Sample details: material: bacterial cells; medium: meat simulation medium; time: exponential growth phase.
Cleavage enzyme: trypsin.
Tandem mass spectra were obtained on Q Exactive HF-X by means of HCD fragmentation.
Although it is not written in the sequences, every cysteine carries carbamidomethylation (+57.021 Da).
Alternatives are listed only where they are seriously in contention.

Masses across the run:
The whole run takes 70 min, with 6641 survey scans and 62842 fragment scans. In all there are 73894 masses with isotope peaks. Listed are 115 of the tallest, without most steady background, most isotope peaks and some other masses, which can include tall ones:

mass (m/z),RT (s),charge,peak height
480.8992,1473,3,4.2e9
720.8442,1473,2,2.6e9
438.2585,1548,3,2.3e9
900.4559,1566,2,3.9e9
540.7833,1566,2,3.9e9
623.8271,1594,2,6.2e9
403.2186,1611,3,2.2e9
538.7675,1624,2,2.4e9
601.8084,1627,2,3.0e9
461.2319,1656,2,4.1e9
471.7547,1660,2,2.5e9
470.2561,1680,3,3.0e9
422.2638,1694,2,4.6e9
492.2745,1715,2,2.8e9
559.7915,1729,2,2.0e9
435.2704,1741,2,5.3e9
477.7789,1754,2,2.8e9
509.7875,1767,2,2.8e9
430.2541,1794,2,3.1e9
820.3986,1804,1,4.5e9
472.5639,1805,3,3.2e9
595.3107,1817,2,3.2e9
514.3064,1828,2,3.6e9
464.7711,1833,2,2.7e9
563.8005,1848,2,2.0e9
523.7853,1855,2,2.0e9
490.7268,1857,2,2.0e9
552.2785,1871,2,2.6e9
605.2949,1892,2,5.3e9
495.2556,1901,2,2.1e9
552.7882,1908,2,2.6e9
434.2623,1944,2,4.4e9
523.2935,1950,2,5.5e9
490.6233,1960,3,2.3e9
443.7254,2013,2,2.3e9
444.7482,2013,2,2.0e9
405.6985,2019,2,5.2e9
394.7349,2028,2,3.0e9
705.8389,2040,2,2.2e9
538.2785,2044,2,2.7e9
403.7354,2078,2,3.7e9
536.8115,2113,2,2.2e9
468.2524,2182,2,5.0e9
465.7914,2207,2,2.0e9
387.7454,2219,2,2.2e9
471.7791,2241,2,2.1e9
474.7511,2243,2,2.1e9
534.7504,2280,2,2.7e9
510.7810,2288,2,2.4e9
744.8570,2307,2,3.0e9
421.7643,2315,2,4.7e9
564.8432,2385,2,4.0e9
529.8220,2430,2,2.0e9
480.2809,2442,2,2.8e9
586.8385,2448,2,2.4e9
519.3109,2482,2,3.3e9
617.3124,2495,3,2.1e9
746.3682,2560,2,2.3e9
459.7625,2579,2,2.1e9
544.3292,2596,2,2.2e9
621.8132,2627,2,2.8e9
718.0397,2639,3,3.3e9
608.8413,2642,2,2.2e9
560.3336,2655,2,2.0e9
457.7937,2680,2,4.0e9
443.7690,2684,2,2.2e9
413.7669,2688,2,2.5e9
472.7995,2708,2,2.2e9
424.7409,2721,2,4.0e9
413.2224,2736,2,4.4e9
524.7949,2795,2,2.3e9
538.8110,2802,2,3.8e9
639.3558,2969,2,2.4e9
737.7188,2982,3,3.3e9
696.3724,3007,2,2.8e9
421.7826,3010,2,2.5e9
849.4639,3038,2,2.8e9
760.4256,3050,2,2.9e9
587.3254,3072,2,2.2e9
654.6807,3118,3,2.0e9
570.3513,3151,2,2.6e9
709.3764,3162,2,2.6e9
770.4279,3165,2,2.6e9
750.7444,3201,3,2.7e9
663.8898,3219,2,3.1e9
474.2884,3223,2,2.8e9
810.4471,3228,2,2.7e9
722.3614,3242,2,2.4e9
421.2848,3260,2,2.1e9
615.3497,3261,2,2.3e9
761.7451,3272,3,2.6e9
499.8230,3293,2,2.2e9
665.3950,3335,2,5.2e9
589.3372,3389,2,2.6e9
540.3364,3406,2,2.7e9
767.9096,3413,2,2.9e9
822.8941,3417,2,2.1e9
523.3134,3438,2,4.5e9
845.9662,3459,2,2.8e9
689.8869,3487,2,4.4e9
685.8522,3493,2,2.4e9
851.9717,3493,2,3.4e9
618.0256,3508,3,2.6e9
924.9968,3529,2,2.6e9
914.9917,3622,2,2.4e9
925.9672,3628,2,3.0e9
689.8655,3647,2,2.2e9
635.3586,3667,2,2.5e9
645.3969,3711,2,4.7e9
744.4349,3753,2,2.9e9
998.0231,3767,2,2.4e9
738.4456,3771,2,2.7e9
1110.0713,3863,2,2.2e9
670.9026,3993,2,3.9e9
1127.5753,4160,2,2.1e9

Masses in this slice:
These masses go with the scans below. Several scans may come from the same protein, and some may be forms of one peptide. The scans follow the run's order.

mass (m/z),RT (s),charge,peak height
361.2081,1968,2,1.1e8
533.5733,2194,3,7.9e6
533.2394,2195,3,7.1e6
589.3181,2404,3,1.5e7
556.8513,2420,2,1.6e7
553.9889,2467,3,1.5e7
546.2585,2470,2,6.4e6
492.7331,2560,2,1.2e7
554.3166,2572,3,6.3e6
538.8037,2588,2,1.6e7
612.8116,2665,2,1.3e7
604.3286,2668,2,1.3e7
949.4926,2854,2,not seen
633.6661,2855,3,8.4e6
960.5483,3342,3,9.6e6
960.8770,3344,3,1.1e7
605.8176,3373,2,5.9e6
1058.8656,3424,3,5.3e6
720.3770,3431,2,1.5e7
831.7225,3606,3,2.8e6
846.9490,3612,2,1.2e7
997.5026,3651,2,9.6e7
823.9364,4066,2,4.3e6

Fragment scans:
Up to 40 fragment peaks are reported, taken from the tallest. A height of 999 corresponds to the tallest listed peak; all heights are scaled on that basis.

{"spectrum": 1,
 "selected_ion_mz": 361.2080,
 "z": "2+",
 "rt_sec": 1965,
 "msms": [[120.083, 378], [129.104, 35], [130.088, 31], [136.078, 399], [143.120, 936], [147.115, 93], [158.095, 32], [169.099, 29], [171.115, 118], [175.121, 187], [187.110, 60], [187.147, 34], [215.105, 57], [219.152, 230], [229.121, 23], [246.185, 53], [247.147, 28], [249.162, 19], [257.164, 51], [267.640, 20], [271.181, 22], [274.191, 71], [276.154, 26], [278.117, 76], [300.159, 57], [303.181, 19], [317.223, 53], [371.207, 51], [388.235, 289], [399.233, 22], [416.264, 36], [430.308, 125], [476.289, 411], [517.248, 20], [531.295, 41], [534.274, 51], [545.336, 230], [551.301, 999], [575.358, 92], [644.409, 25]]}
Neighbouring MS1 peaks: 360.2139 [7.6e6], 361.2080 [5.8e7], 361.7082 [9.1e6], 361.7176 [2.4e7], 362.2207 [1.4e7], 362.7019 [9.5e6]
Peptide candidates: unassigned

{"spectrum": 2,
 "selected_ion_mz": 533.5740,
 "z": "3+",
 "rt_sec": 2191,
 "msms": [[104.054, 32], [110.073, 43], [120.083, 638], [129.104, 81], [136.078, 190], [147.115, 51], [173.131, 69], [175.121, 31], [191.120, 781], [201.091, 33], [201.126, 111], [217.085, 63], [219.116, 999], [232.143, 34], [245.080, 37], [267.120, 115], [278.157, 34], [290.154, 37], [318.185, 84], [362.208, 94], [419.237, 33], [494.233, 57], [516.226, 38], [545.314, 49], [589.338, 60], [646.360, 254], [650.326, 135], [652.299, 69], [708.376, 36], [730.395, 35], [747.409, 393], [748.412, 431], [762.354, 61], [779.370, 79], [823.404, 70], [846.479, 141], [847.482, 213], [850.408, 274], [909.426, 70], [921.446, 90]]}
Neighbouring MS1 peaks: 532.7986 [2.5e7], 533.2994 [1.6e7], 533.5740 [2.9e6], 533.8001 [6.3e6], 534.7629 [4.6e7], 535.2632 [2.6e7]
Peptide candidates:
- YMAEGHFADGSMGPK picked at isotope +1 (tentative, 45%)
- another sequence or form (tentative, 55%)
Source protein: Carbamate kinase (arcC, A0AAW9K080), if the peptide is right
Peak annotations:
120.083	imm. F
136.078	imm. Y
267.120	a2
129.104	y1-H2O
909.426	y9
652.299	y13²⁺
762.354	y8
147.115	y1
110.073	imm. H
104.054	imm. M

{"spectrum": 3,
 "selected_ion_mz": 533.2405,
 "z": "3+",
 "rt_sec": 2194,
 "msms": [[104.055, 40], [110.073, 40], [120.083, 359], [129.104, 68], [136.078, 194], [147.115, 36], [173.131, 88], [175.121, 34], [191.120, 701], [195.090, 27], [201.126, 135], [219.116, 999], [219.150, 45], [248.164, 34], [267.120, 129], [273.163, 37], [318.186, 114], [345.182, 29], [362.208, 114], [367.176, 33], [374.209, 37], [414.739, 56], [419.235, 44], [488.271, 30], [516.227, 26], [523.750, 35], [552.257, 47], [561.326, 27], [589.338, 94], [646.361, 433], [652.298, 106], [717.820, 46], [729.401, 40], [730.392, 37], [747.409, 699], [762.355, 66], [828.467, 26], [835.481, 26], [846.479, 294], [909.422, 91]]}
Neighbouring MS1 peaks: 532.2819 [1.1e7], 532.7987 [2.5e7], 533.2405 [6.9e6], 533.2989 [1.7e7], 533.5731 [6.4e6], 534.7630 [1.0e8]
Peptide candidates:
- YMAEGHFADGSMGPK (firm, 99%)
Source protein: Carbamate kinase (arcC, A0AAW9K080)
Peak annotations:
120.083	imm. F
136.078	imm. Y
267.120	a2
652.298	y13²⁺
909.422	y9
129.104	y1-H2O
762.355	y8
552.257	y11²⁺
717.820	y14²⁺
110.073	imm. H
104.055	imm. M
147.115	y1
523.750	y10²⁺
Another precursor seems to contribute: AFVTGGGINTK, charge 2, m/z 532.80; its peaks: b2 219.116, y2 248.164, b3 318.186, y3 362.208, b4 419.235, y6 589.338, y7 646.361, y8 747.409, y9 846.479

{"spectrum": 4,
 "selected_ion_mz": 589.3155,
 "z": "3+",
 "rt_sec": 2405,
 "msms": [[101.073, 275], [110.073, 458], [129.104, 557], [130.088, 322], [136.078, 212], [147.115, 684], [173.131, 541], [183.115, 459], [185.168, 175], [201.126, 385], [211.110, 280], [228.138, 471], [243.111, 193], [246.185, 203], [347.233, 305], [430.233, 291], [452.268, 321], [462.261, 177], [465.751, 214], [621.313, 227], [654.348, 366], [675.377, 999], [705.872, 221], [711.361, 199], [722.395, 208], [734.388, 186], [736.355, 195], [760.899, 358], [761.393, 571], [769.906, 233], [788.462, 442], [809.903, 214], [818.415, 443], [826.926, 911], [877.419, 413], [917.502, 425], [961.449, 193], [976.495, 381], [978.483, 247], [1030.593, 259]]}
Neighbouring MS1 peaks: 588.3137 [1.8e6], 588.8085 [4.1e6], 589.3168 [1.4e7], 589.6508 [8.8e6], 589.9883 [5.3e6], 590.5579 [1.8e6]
Peptide candidates:
- INQENHLEIGGVDTVK (firm, 99%)
Source protein: Diaminopimelate decarboxylase (lysA, A0AAW9KA19)
Peak annotations:
675.377	y7
826.926	y15²⁺
147.115	y1
761.393	y14-NH3²⁺
129.104	y1-H2O
173.131	internal TV-CO
228.138	b2
183.115	internal TV-H2O
110.073	imm. H
818.415	y15-NH3²⁺
788.462	y8
917.502	y9
201.126	internal TV
760.899	y14-H2O²⁺
130.088	y1-NH3
347.233	y3
211.110	b2-NH3
101.073	imm. Q
1030.593	y10
978.483	b8
769.906	y14²⁺
705.872	y13²⁺
246.185	y2
243.111	internal NQ
961.449	b8-NH3
462.261	y4

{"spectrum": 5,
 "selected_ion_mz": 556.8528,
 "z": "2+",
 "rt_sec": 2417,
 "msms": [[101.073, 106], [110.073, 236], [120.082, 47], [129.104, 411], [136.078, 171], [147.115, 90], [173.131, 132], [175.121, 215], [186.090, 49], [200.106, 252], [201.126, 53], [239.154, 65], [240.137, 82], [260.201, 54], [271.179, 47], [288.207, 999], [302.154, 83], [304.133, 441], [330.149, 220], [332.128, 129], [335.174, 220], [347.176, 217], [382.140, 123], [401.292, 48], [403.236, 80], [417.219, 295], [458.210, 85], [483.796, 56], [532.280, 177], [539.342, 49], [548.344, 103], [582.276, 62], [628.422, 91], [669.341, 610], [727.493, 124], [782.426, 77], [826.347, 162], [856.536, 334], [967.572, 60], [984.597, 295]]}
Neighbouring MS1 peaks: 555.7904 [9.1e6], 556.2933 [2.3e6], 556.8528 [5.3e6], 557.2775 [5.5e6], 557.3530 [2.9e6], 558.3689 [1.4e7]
Peptide candidates:
- KQEVNILLR (firm, 99%)
Source protein: Diaminopimelate decarboxylase (lysA, A0AAW9KA19)
Peak annotations:
288.207	y2
856.536	y7
984.597	y8
175.121	y1
727.493	y6
101.073	imm. Q
628.422	y5
240.137	b2-NH3
239.154	b2-H2O
967.572	y8-NH3
483.796	y8-H2O²⁺
401.292	y3
271.179	y2-NH3

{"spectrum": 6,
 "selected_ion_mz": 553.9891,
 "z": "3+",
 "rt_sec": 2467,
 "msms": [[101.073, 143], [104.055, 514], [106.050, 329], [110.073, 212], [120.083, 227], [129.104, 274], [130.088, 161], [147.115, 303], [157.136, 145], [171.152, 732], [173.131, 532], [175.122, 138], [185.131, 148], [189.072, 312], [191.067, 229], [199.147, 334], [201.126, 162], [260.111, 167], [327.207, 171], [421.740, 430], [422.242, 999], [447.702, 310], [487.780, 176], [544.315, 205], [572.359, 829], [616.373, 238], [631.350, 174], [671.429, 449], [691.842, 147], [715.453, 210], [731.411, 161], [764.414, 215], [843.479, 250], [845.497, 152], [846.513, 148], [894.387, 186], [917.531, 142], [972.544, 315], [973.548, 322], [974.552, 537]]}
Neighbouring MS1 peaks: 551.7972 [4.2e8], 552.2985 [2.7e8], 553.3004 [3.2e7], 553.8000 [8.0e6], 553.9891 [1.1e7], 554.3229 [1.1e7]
Peptide candidates:
- VVVTHGNGPQVGNILR (good, 90%)
Source protein: Carbamate kinase (arcC, A0AAW9K080)
Peak annotations:
572.359	y5
171.152	a2
671.429	y6
199.147	b2
764.414	b8
110.073	imm. H
631.350	y12²⁺
731.411	y14²⁺
101.073	imm. Q
175.122	y1

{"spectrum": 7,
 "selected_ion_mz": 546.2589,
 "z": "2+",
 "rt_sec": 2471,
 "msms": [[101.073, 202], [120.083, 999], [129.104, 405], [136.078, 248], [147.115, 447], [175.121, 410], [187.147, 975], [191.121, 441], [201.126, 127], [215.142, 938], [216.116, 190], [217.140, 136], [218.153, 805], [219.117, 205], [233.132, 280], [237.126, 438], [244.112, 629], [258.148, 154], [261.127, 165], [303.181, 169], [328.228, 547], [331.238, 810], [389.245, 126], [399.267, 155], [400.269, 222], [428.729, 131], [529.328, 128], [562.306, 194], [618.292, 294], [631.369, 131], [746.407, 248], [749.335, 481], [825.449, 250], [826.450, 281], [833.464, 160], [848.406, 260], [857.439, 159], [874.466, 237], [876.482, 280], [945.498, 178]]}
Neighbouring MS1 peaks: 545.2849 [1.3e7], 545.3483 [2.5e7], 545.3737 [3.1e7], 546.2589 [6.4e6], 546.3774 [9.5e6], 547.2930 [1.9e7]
Peptide candidates:
- GWVMAEDAGR (firm, 99%)
Source protein: Carbamate kinase (arcC, A0AAW9K080)
Peak annotations:
244.112	b2
749.335	y7
175.121	y1
618.292	y6
848.406	y8
216.116	a2
303.181	y3
Another precursor seems to contribute: FAQDELLEK, charge 2, m/z 546.79; its peaks: y1 147.115, b2 219.117, y3 389.245, y6 746.407, y7 874.466, y8 945.498

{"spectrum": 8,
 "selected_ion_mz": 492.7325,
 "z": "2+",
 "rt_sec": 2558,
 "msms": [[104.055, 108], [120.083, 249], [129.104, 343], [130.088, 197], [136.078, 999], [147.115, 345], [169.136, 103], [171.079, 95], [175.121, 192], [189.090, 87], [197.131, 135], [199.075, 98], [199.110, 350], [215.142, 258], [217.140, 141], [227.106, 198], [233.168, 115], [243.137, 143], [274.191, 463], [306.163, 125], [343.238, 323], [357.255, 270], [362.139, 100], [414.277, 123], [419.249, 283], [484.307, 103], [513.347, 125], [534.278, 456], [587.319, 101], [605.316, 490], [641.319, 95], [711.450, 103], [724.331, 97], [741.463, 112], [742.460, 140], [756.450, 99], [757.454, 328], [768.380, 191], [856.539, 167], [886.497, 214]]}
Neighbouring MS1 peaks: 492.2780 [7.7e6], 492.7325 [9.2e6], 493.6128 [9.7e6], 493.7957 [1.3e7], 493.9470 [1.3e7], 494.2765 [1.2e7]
Peptide candidates:
- ESYADLMR (firm, 99%)
Source protein: Diaminopimelate decarboxylase (lysA, A0AAW9KA19)
Peak annotations:
136.078	imm. Y
605.316	y5
534.278	y4
419.249	y3
175.121	y1
768.380	y6
306.163	y2
104.055	imm. M
362.139	b3-H2O
199.075	b2-H2O
189.090	a2

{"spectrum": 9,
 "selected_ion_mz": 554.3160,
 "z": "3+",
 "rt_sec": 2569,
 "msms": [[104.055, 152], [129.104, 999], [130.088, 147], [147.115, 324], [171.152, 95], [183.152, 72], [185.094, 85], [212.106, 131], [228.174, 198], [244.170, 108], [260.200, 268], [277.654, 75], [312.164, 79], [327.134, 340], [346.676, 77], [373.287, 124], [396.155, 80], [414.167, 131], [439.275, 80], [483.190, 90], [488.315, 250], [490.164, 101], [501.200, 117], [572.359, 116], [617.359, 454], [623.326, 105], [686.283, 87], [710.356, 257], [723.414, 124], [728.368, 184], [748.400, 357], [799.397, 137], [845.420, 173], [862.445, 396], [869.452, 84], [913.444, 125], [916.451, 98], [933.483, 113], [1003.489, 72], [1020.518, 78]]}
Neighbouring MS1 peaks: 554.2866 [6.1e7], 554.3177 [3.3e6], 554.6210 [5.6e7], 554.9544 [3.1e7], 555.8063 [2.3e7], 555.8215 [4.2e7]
Peptide candidates:
- VVVTHGN[Deamidated]GPQVGNILR (speculative, 20%)
- AFADLLNILSDLDLK (speculative, 15%)
- another sequence or form (fair, 65%)
Source protein: Carbamate kinase (arcC, A0AAW9K080), if the peptide is right
Peak annotations, taking the likeliest candidate:
862.445	b9
845.420	b9-NH3
572.359	y5
623.326	y12-NH3²⁺
171.152	a2

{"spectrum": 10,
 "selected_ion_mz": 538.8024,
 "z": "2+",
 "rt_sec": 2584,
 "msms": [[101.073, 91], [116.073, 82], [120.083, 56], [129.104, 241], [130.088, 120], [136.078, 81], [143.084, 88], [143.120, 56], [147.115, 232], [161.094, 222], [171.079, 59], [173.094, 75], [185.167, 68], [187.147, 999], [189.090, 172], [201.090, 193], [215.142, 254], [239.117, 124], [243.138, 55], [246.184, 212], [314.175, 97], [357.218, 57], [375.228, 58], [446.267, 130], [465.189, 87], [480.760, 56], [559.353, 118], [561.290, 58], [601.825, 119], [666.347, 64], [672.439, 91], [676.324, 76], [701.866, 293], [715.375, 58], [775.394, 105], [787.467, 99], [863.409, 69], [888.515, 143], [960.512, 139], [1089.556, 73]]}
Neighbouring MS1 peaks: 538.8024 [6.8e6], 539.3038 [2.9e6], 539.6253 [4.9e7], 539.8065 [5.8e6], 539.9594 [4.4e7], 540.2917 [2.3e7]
Peptide candidates:
- TSTDLIAEVK (firm, 99%)
Source protein: Carbamate kinase (arcC, A0AAW9K080)
Peak annotations:
129.104	y1-H2O
147.115	y1
161.094	a2
246.184	y2
189.090	b2
888.515	y8
446.267	y4
130.088	y1-NH3
559.353	y5
787.467	y7
314.175	internal IAE
672.439	y6
171.079	b2-H2O
375.228	y3
357.218	y3-H2O
Another precursor seems to contribute: TLAELEGKVDADEVK, charge 3, m/z 539.62; its peaks: b2 215.142, y6 676.324, y7 775.394, y9 960.512, y10 1089.556

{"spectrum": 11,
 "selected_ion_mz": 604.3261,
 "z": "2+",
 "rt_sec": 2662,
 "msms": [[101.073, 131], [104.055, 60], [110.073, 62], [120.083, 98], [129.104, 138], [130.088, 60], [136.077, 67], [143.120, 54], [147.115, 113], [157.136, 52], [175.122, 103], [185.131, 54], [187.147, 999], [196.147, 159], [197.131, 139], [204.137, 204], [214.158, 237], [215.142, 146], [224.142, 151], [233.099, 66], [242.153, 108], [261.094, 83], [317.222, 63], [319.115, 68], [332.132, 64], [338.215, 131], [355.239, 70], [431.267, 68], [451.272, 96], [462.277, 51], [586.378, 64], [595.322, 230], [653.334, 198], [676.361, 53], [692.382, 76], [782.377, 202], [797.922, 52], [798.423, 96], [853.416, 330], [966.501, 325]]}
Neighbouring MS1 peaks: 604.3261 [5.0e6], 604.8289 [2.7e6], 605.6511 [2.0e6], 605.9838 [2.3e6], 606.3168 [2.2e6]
Peptide candidates:
- QLLAESDIYR (good, 90%)
Peak annotations:
853.416	y7
966.501	y8
214.158	a2
595.322	precursor-H2O²⁺
782.377	y6
653.334	y5
224.142	b2-H2O
101.073	a1
338.215	b3-NH3
242.153	b2
175.122	y1
451.272	y3
355.239	b3
136.077	imm. Y
185.131	internal LA
157.136	internal LA-CO

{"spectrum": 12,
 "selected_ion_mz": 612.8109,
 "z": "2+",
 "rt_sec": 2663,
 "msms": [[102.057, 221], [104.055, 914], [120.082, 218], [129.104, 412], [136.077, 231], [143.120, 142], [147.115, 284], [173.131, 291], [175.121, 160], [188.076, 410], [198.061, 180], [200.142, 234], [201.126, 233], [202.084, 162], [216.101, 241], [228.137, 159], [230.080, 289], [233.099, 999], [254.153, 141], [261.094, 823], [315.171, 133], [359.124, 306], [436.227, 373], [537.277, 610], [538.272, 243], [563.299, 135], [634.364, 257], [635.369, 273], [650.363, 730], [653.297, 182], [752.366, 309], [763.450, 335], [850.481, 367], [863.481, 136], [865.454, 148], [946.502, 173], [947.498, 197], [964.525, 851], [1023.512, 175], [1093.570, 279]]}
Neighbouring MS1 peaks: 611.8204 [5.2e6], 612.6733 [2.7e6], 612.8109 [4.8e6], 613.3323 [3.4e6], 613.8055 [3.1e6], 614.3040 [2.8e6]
Peptide candidates:
- MENSLLTGTMK (firm, 99%)
Source protein: Diaminopimelate decarboxylase (lysA, A0AAW9KA19)
Peak annotations:
233.099	a2
104.055	imm. M
964.525	y9
261.094	b2
650.363	y6
537.277	y5
129.104	y1-H2O
436.227	y4
850.481	y8
763.450	y7
173.131	internal SL-CO
147.115	y1
1093.570	y10
201.126	internal SL
102.057	imm. E
947.498	y9-NH3
202.084	internal NS
315.171	internal NSL
Another precursor seems to contribute: NDEIVDTFDR, charge 2, m/z 612.29; its peaks: y1 175.121, b2 230.080, b3 359.124, y4 538.272, y5 653.297, y6 752.366, y7 865.454

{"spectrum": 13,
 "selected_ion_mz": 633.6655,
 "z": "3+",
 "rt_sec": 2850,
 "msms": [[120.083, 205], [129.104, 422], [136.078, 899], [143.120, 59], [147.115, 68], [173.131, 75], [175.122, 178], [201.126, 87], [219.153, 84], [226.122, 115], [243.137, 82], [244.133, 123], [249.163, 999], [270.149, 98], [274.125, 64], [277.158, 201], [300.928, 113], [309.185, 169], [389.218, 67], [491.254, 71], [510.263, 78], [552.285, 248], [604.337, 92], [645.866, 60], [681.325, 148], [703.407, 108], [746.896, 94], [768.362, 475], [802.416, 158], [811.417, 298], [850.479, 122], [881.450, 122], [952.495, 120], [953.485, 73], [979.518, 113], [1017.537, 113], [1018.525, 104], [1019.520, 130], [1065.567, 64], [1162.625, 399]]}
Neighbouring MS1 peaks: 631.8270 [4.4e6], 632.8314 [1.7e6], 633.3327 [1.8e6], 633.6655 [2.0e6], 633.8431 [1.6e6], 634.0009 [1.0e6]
Peptide candidates:
- YIESDKPLAISEYVDR picked at isotope +1 (firm, 99%)
Source protein: Diaminopimelate decarboxylase (lysA, A0AAW9KA19)
Peak annotations:
249.163	a2
136.078	imm. Y
768.362	y6
1162.625	y10
811.417	y14²⁺
552.285	y4
277.158	b2
175.122	y1
802.416	y14-H2O²⁺
681.325	y5
244.133	internal DK
881.450	y7
1017.537	b9
746.896	y13²⁺
201.126	internal IS
243.137	internal IE
173.131	internal IS-CO
389.218	y3
1065.567	y9
645.866	y11²⁺

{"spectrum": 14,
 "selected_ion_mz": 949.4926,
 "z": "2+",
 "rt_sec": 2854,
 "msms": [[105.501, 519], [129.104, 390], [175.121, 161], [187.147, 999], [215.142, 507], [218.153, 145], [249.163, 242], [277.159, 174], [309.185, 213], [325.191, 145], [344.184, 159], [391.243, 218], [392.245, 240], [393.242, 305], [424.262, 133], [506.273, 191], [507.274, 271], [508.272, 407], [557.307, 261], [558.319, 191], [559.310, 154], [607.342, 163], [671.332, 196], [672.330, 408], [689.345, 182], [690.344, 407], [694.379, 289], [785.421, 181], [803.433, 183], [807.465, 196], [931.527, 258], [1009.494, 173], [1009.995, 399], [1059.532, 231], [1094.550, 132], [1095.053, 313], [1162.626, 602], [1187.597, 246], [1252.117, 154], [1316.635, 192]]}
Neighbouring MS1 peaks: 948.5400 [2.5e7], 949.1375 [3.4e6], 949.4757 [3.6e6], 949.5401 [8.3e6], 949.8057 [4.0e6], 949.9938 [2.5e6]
Peptide candidates:
- YIESDKPLAISEYVDR (tentative, 60%)
- another sequence or form (tentative, 40%)
Source protein: Diaminopimelate decarboxylase (lysA, A0AAW9KA19), if the peptide is right
Peak annotations:
1162.626	y10
249.163	a2
277.159	b2
175.121	y1

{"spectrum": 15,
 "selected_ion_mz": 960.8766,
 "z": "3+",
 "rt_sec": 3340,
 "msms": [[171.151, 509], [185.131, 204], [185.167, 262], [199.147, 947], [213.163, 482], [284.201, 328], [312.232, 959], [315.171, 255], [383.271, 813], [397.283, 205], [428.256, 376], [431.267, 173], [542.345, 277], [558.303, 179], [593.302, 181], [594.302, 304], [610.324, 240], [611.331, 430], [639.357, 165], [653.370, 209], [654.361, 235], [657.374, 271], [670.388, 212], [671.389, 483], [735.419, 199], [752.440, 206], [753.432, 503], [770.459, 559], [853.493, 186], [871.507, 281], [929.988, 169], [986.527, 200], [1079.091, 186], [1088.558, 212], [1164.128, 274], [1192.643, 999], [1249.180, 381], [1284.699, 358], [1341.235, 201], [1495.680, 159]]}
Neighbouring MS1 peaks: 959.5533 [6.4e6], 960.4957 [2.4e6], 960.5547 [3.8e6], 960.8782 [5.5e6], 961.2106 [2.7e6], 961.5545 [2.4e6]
Peptide candidates:
- VVIALGGNAILRPNQEATFENQLANVK picked at isotope +1 (good, 90%)
Source protein: Carbamate kinase (arcC, A0AAW9K080)
Peak annotations:
1192.643	y22²⁺
312.232	b3
199.147	b2
383.271	b4
171.151	a2
213.163	internal VI
1249.180	y23²⁺
1284.699	y24²⁺
284.201	internal VIA
1164.128	y21²⁺
185.167	internal VI-CO
185.131	internal IA
1341.235	y25²⁺
986.527	y17²⁺
431.267	y4
929.988	y16²⁺

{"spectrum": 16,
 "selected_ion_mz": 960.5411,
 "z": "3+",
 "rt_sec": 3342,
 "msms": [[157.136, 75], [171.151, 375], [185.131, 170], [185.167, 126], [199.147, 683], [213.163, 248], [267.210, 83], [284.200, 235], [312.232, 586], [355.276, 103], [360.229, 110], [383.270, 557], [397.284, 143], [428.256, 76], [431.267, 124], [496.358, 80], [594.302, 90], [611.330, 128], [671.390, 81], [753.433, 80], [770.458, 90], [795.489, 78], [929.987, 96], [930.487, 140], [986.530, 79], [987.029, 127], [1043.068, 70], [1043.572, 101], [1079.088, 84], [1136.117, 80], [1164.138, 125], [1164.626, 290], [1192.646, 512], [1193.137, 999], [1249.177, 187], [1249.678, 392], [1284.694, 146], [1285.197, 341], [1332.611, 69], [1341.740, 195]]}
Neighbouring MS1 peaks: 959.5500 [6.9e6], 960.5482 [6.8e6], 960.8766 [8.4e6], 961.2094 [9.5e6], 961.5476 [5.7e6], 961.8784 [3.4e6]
Peptide candidates:
- VVIALGGNAILRPNQEATFENQLANVK (good, 90%)
Source protein: Carbamate kinase (arcC, A0AAW9K080)
Peak annotations:
199.147	b2
312.232	b3
383.270	b4
1249.678	y23²⁺ M+1
171.151	a2
1285.197	y24²⁺ M+1
284.200	internal VIA
1249.177	y23²⁺
1284.694	y24²⁺
397.284	internal VIAL
930.487	y16²⁺ M+1
987.029	y17²⁺ M+1
431.267	y4
360.229	y3
355.276	a4
1043.572	y18²⁺ M+1
929.987	y16²⁺
496.358	b5
986.530	y17²⁺
795.489	b9
1043.068	y18²⁺

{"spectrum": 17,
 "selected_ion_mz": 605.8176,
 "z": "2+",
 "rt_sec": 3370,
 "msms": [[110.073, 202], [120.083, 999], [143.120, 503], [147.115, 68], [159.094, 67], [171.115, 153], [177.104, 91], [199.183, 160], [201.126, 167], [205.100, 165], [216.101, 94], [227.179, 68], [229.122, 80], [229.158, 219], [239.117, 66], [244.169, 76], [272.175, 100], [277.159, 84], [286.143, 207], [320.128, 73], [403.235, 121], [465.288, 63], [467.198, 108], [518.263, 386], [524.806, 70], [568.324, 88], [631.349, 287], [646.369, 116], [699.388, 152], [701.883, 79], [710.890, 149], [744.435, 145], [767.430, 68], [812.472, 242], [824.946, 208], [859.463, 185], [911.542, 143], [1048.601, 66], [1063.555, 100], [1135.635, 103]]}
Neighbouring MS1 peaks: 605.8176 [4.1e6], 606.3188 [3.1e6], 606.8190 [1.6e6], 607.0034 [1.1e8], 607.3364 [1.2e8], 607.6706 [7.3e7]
Peptide candidates:
- FGFDLLN[Deamidated]GQAK (firm, 99%)
Source protein: Diaminopimelate decarboxylase (lysA, A0AAW9KA19)
Peak annotations:
120.083	imm. F
518.263	y5
631.349	y6
286.143	internal LN[Deamidated]G
859.463	y8
201.126	y2-NH3
205.100	b2
199.183	internal LL-CO
744.435	y7
403.235	y4
467.198	b4
1063.555	y10
177.104	a2
229.122	internal DL
320.128	internal GFD
147.115	y1
227.179	internal LL

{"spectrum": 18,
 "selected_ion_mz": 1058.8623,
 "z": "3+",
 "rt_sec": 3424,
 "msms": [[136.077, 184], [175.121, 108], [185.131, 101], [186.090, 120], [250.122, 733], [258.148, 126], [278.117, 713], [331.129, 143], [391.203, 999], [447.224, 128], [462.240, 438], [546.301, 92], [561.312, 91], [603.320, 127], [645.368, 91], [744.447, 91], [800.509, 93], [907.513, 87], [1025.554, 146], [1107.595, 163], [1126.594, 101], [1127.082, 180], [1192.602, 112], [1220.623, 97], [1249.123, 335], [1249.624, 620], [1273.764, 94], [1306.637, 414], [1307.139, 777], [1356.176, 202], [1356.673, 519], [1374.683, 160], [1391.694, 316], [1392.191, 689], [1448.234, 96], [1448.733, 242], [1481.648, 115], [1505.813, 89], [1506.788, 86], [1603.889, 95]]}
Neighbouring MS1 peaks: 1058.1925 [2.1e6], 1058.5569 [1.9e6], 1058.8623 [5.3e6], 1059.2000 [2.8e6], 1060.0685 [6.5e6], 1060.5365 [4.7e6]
Peptide candidates:
- NYLAVDGGMSDNIRPALYDAEYTGILANR picked at isotope +2 (tentative, 60%)
- NYLAVDGGMSDN[Deamidated]IRPALYDAEYTGILANR picked at isotope +1 (speculative, 30%)
Source protein: Diaminopimelate decarboxylase (lysA, A0AAW9KA19)
Peak annotations, taking the likeliest candidate:
391.203	b3
1307.139	y24²⁺ M+1
250.122	a2
278.117	b2
1392.191	y26²⁺ M+1
1249.624	y23²⁺ M+1
1356.673	y25²⁺ M+1
462.240	b4
1306.637	y24²⁺
1249.123	y23²⁺
1391.694	y26²⁺
1448.733	y27²⁺ M+1
1356.176	y25²⁺
136.077	imm. Y
1107.595	y10
1025.554	y18²⁺
186.090	internal AN
175.121	y1
1126.594	y20²⁺
185.131	internal LA
1220.623	y22²⁺
1448.234	y27²⁺
561.312	b5
744.447	y7
907.513	y8

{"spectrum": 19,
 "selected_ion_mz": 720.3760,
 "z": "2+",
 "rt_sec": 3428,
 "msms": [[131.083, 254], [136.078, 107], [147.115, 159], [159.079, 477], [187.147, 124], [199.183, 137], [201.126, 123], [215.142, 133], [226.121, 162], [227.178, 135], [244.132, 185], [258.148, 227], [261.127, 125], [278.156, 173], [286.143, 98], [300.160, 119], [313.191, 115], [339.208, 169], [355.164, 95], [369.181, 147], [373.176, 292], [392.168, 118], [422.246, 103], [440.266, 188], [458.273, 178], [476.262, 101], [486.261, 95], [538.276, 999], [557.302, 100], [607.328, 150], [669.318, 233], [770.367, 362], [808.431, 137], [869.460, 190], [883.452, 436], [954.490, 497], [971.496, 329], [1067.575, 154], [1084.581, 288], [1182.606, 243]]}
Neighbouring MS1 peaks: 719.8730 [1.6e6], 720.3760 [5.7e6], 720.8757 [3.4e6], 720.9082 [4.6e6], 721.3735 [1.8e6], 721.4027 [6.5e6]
Peptide candidates:
- SAVN[Deamidated]LALTMPYMK (firm, 99%)
Source protein: Diaminopimelate decarboxylase (lysA, A0AAW9KA19)
Peak annotations:
538.276	y4
954.490	y8
159.079	b2
883.452	y7
770.367	y6
373.176	b4
131.083	a2
1182.606	y10
669.318	y5
258.148	b3
278.156	y2
147.115	y1
1067.575	y9
215.142	internal LT
261.127	y2-NH3
187.147	internal LT-CO
300.160	internal N[Deamidated]LA
392.168	internal MPY
136.078	imm. Y
557.302	b6
286.143	internal AVN[Deamidated]
486.261	b5
355.164	b4-H2O

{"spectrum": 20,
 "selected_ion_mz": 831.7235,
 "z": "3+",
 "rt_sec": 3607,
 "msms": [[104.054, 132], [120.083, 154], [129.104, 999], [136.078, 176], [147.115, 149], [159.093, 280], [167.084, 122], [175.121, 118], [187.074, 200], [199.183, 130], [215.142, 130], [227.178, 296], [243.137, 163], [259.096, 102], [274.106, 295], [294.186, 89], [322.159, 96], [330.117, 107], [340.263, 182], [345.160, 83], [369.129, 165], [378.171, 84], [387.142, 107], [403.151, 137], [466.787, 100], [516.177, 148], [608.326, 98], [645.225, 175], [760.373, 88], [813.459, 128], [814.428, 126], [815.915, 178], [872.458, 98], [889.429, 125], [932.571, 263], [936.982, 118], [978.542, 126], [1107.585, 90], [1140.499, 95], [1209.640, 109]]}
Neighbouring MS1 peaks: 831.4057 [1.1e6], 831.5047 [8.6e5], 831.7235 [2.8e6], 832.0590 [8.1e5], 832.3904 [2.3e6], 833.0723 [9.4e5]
Peptide candidates: not identified

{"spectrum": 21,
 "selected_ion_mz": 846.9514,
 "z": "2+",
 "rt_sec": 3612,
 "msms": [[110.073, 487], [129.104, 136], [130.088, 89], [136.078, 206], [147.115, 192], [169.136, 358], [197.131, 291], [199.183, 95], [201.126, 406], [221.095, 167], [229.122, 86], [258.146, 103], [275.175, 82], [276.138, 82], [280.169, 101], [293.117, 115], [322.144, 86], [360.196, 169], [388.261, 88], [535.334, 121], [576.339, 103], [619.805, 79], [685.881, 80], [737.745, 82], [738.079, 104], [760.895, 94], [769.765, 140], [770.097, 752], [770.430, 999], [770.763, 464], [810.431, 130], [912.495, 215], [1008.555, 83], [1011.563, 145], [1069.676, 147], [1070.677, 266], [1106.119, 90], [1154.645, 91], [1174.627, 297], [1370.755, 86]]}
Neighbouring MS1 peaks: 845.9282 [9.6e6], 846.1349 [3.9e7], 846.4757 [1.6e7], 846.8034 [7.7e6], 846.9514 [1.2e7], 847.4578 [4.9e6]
Peptide candidates:
- YGTPVYVYDVFQIK picked at isotope +1 (firm, 98%)
Source protein: Diaminopimelate decarboxylase (lysA, A0AAW9KA19)
Peak annotations:
1174.627	y9
912.495	y7
136.078	imm. Y
147.115	y1
360.196	internal PVY
221.095	b2
1011.563	y8
129.104	y1-H2O
535.334	y4
130.088	y1-NH3
388.261	y3
322.144	b3
1370.755	y11
685.881	y11²⁺

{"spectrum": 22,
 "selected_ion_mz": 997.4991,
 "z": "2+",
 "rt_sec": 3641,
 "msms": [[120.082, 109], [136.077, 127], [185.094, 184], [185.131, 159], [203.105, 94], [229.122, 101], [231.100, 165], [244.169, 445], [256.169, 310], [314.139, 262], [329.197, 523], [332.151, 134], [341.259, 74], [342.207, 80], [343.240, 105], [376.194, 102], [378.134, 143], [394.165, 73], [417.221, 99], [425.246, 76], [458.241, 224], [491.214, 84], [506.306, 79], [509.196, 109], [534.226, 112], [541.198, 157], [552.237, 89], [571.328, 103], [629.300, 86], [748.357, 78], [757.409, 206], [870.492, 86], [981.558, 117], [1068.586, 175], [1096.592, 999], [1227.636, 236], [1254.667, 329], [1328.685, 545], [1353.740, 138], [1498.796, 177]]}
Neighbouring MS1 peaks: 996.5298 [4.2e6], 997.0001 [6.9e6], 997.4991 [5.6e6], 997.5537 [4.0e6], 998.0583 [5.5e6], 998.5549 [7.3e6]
Peptide candidates:
- TTEYGITMPEIWIEPGR picked at isotope +1 (firm, 99%)
Source protein: Diaminopimelate decarboxylase (lysA, A0AAW9KA19)
Peak annotations:
1096.592	y9
1328.685	y11
329.197	y3
314.139	b3-H2O
1227.636	y10
458.241	y4
757.409	y6
185.094	b2-H2O
1498.796	y13
231.100	internal TE
332.151	b3
136.077	imm. Y
534.226	b5-H2O
571.328	y5
203.105	b2
552.237	b5
870.492	y7
748.357	b7-H2O
394.165	internal TEY

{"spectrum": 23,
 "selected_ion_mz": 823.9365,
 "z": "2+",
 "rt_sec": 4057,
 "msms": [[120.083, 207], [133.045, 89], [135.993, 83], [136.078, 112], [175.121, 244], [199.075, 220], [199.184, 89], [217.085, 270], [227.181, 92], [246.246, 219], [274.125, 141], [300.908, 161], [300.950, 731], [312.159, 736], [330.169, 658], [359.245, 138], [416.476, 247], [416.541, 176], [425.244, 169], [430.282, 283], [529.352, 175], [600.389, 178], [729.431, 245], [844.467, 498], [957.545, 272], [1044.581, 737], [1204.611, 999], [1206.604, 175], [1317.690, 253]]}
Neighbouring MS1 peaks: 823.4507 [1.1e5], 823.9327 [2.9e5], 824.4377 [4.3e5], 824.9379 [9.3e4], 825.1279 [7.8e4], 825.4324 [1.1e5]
Peptide candidates:
- ESIICSLDEAVAALR (firm, 99%)
Source protein: Carbamate kinase (arcC, A0AAW9K080)
Peak annotations:
1204.611	y11
1044.581	y10
312.159	b3-H2O
330.169	b3
844.467	y8
430.282	y4
957.545	y9
217.085	b2
1317.690	y12
729.431	y7
175.121	y1
199.075	b2-H2O
600.389	y6
529.352	y5
425.244	b4-H2O
274.125	internal IC
359.245	y3
133.045	imm. C(cam)

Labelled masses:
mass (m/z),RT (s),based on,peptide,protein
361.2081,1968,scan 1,no label,-
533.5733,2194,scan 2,YMAEGHFADGSMGPK picked at isotope +1 (only a guess),"arcC, if the peptide is right"
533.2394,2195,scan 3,YMAEGHFADGSMGPK,arcC
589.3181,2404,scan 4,INQENHLEIGGVDTVK,lysA
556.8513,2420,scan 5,KQEVNILLR,lysA
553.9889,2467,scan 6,VVVTHGNGPQVGNILR,arcC
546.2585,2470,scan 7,GWVMAEDAGR,arcC
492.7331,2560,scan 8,ESYADLMR,lysA
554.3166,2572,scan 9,VVVTHGN[Deamidated]GPQVGNILR (only a guess),"arcC, if the peptide is right"
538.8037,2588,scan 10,TSTDLIAEVK,arcC
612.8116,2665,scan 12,MENSLLTGTMK,lysA
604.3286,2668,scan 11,QLLAESDIYR,-
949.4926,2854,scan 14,YIESDKPLAISEYVDR (uncertain),"lysA, if the peptide is right"
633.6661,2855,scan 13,YIESDKPLAISEYVDR picked at isotope +1,lysA
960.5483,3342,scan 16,VVIALGGNAILRPNQEATFENQLANVK,arcC
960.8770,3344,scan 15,VVIALGGNAILRPNQEATFENQLANVK picked at isotope +1,arcC
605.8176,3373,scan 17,FGFDLLN[Deamidated]GQAK,lysA
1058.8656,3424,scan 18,NYLAVDGGMSDNIRPALYDAEYTGILANR picked at isotope +2 (uncertain),lysA
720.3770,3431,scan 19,SAVN[Deamidated]LALTMPYMK,lysA
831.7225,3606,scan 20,no label,-
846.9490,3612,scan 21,YGTPVYVYDVFQIK picked at isotope +1,lysA
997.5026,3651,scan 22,TTEYGITMPEIWIEPGR picked at isotope +1,lysA
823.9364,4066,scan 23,ESIICSLDEAVAALR,arcC

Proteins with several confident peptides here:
- Scans 3, 6, 7, 10, 15, 16 and 23: 6 peptides of Carbamate kinase (arcC, A0AAW9K080). These scans cover residues 5-41, 47-62, 148-157, 262-276 and 289-303 of its 313 residues. Scans 2 and 9 may belong here too.
- Scans 4, 5, 8, 12, 13, 17, 18, 19, 21 and 22: 10 peptides of Diaminopimelate decarboxylase (lysA, A0AAW9KA19). These scans cover residues 1-27, 32-45, 150-158, 180-203, 256-271, 280-296, 320-348 and 424-431 of its 439 residues. Scan 14 may belong here too.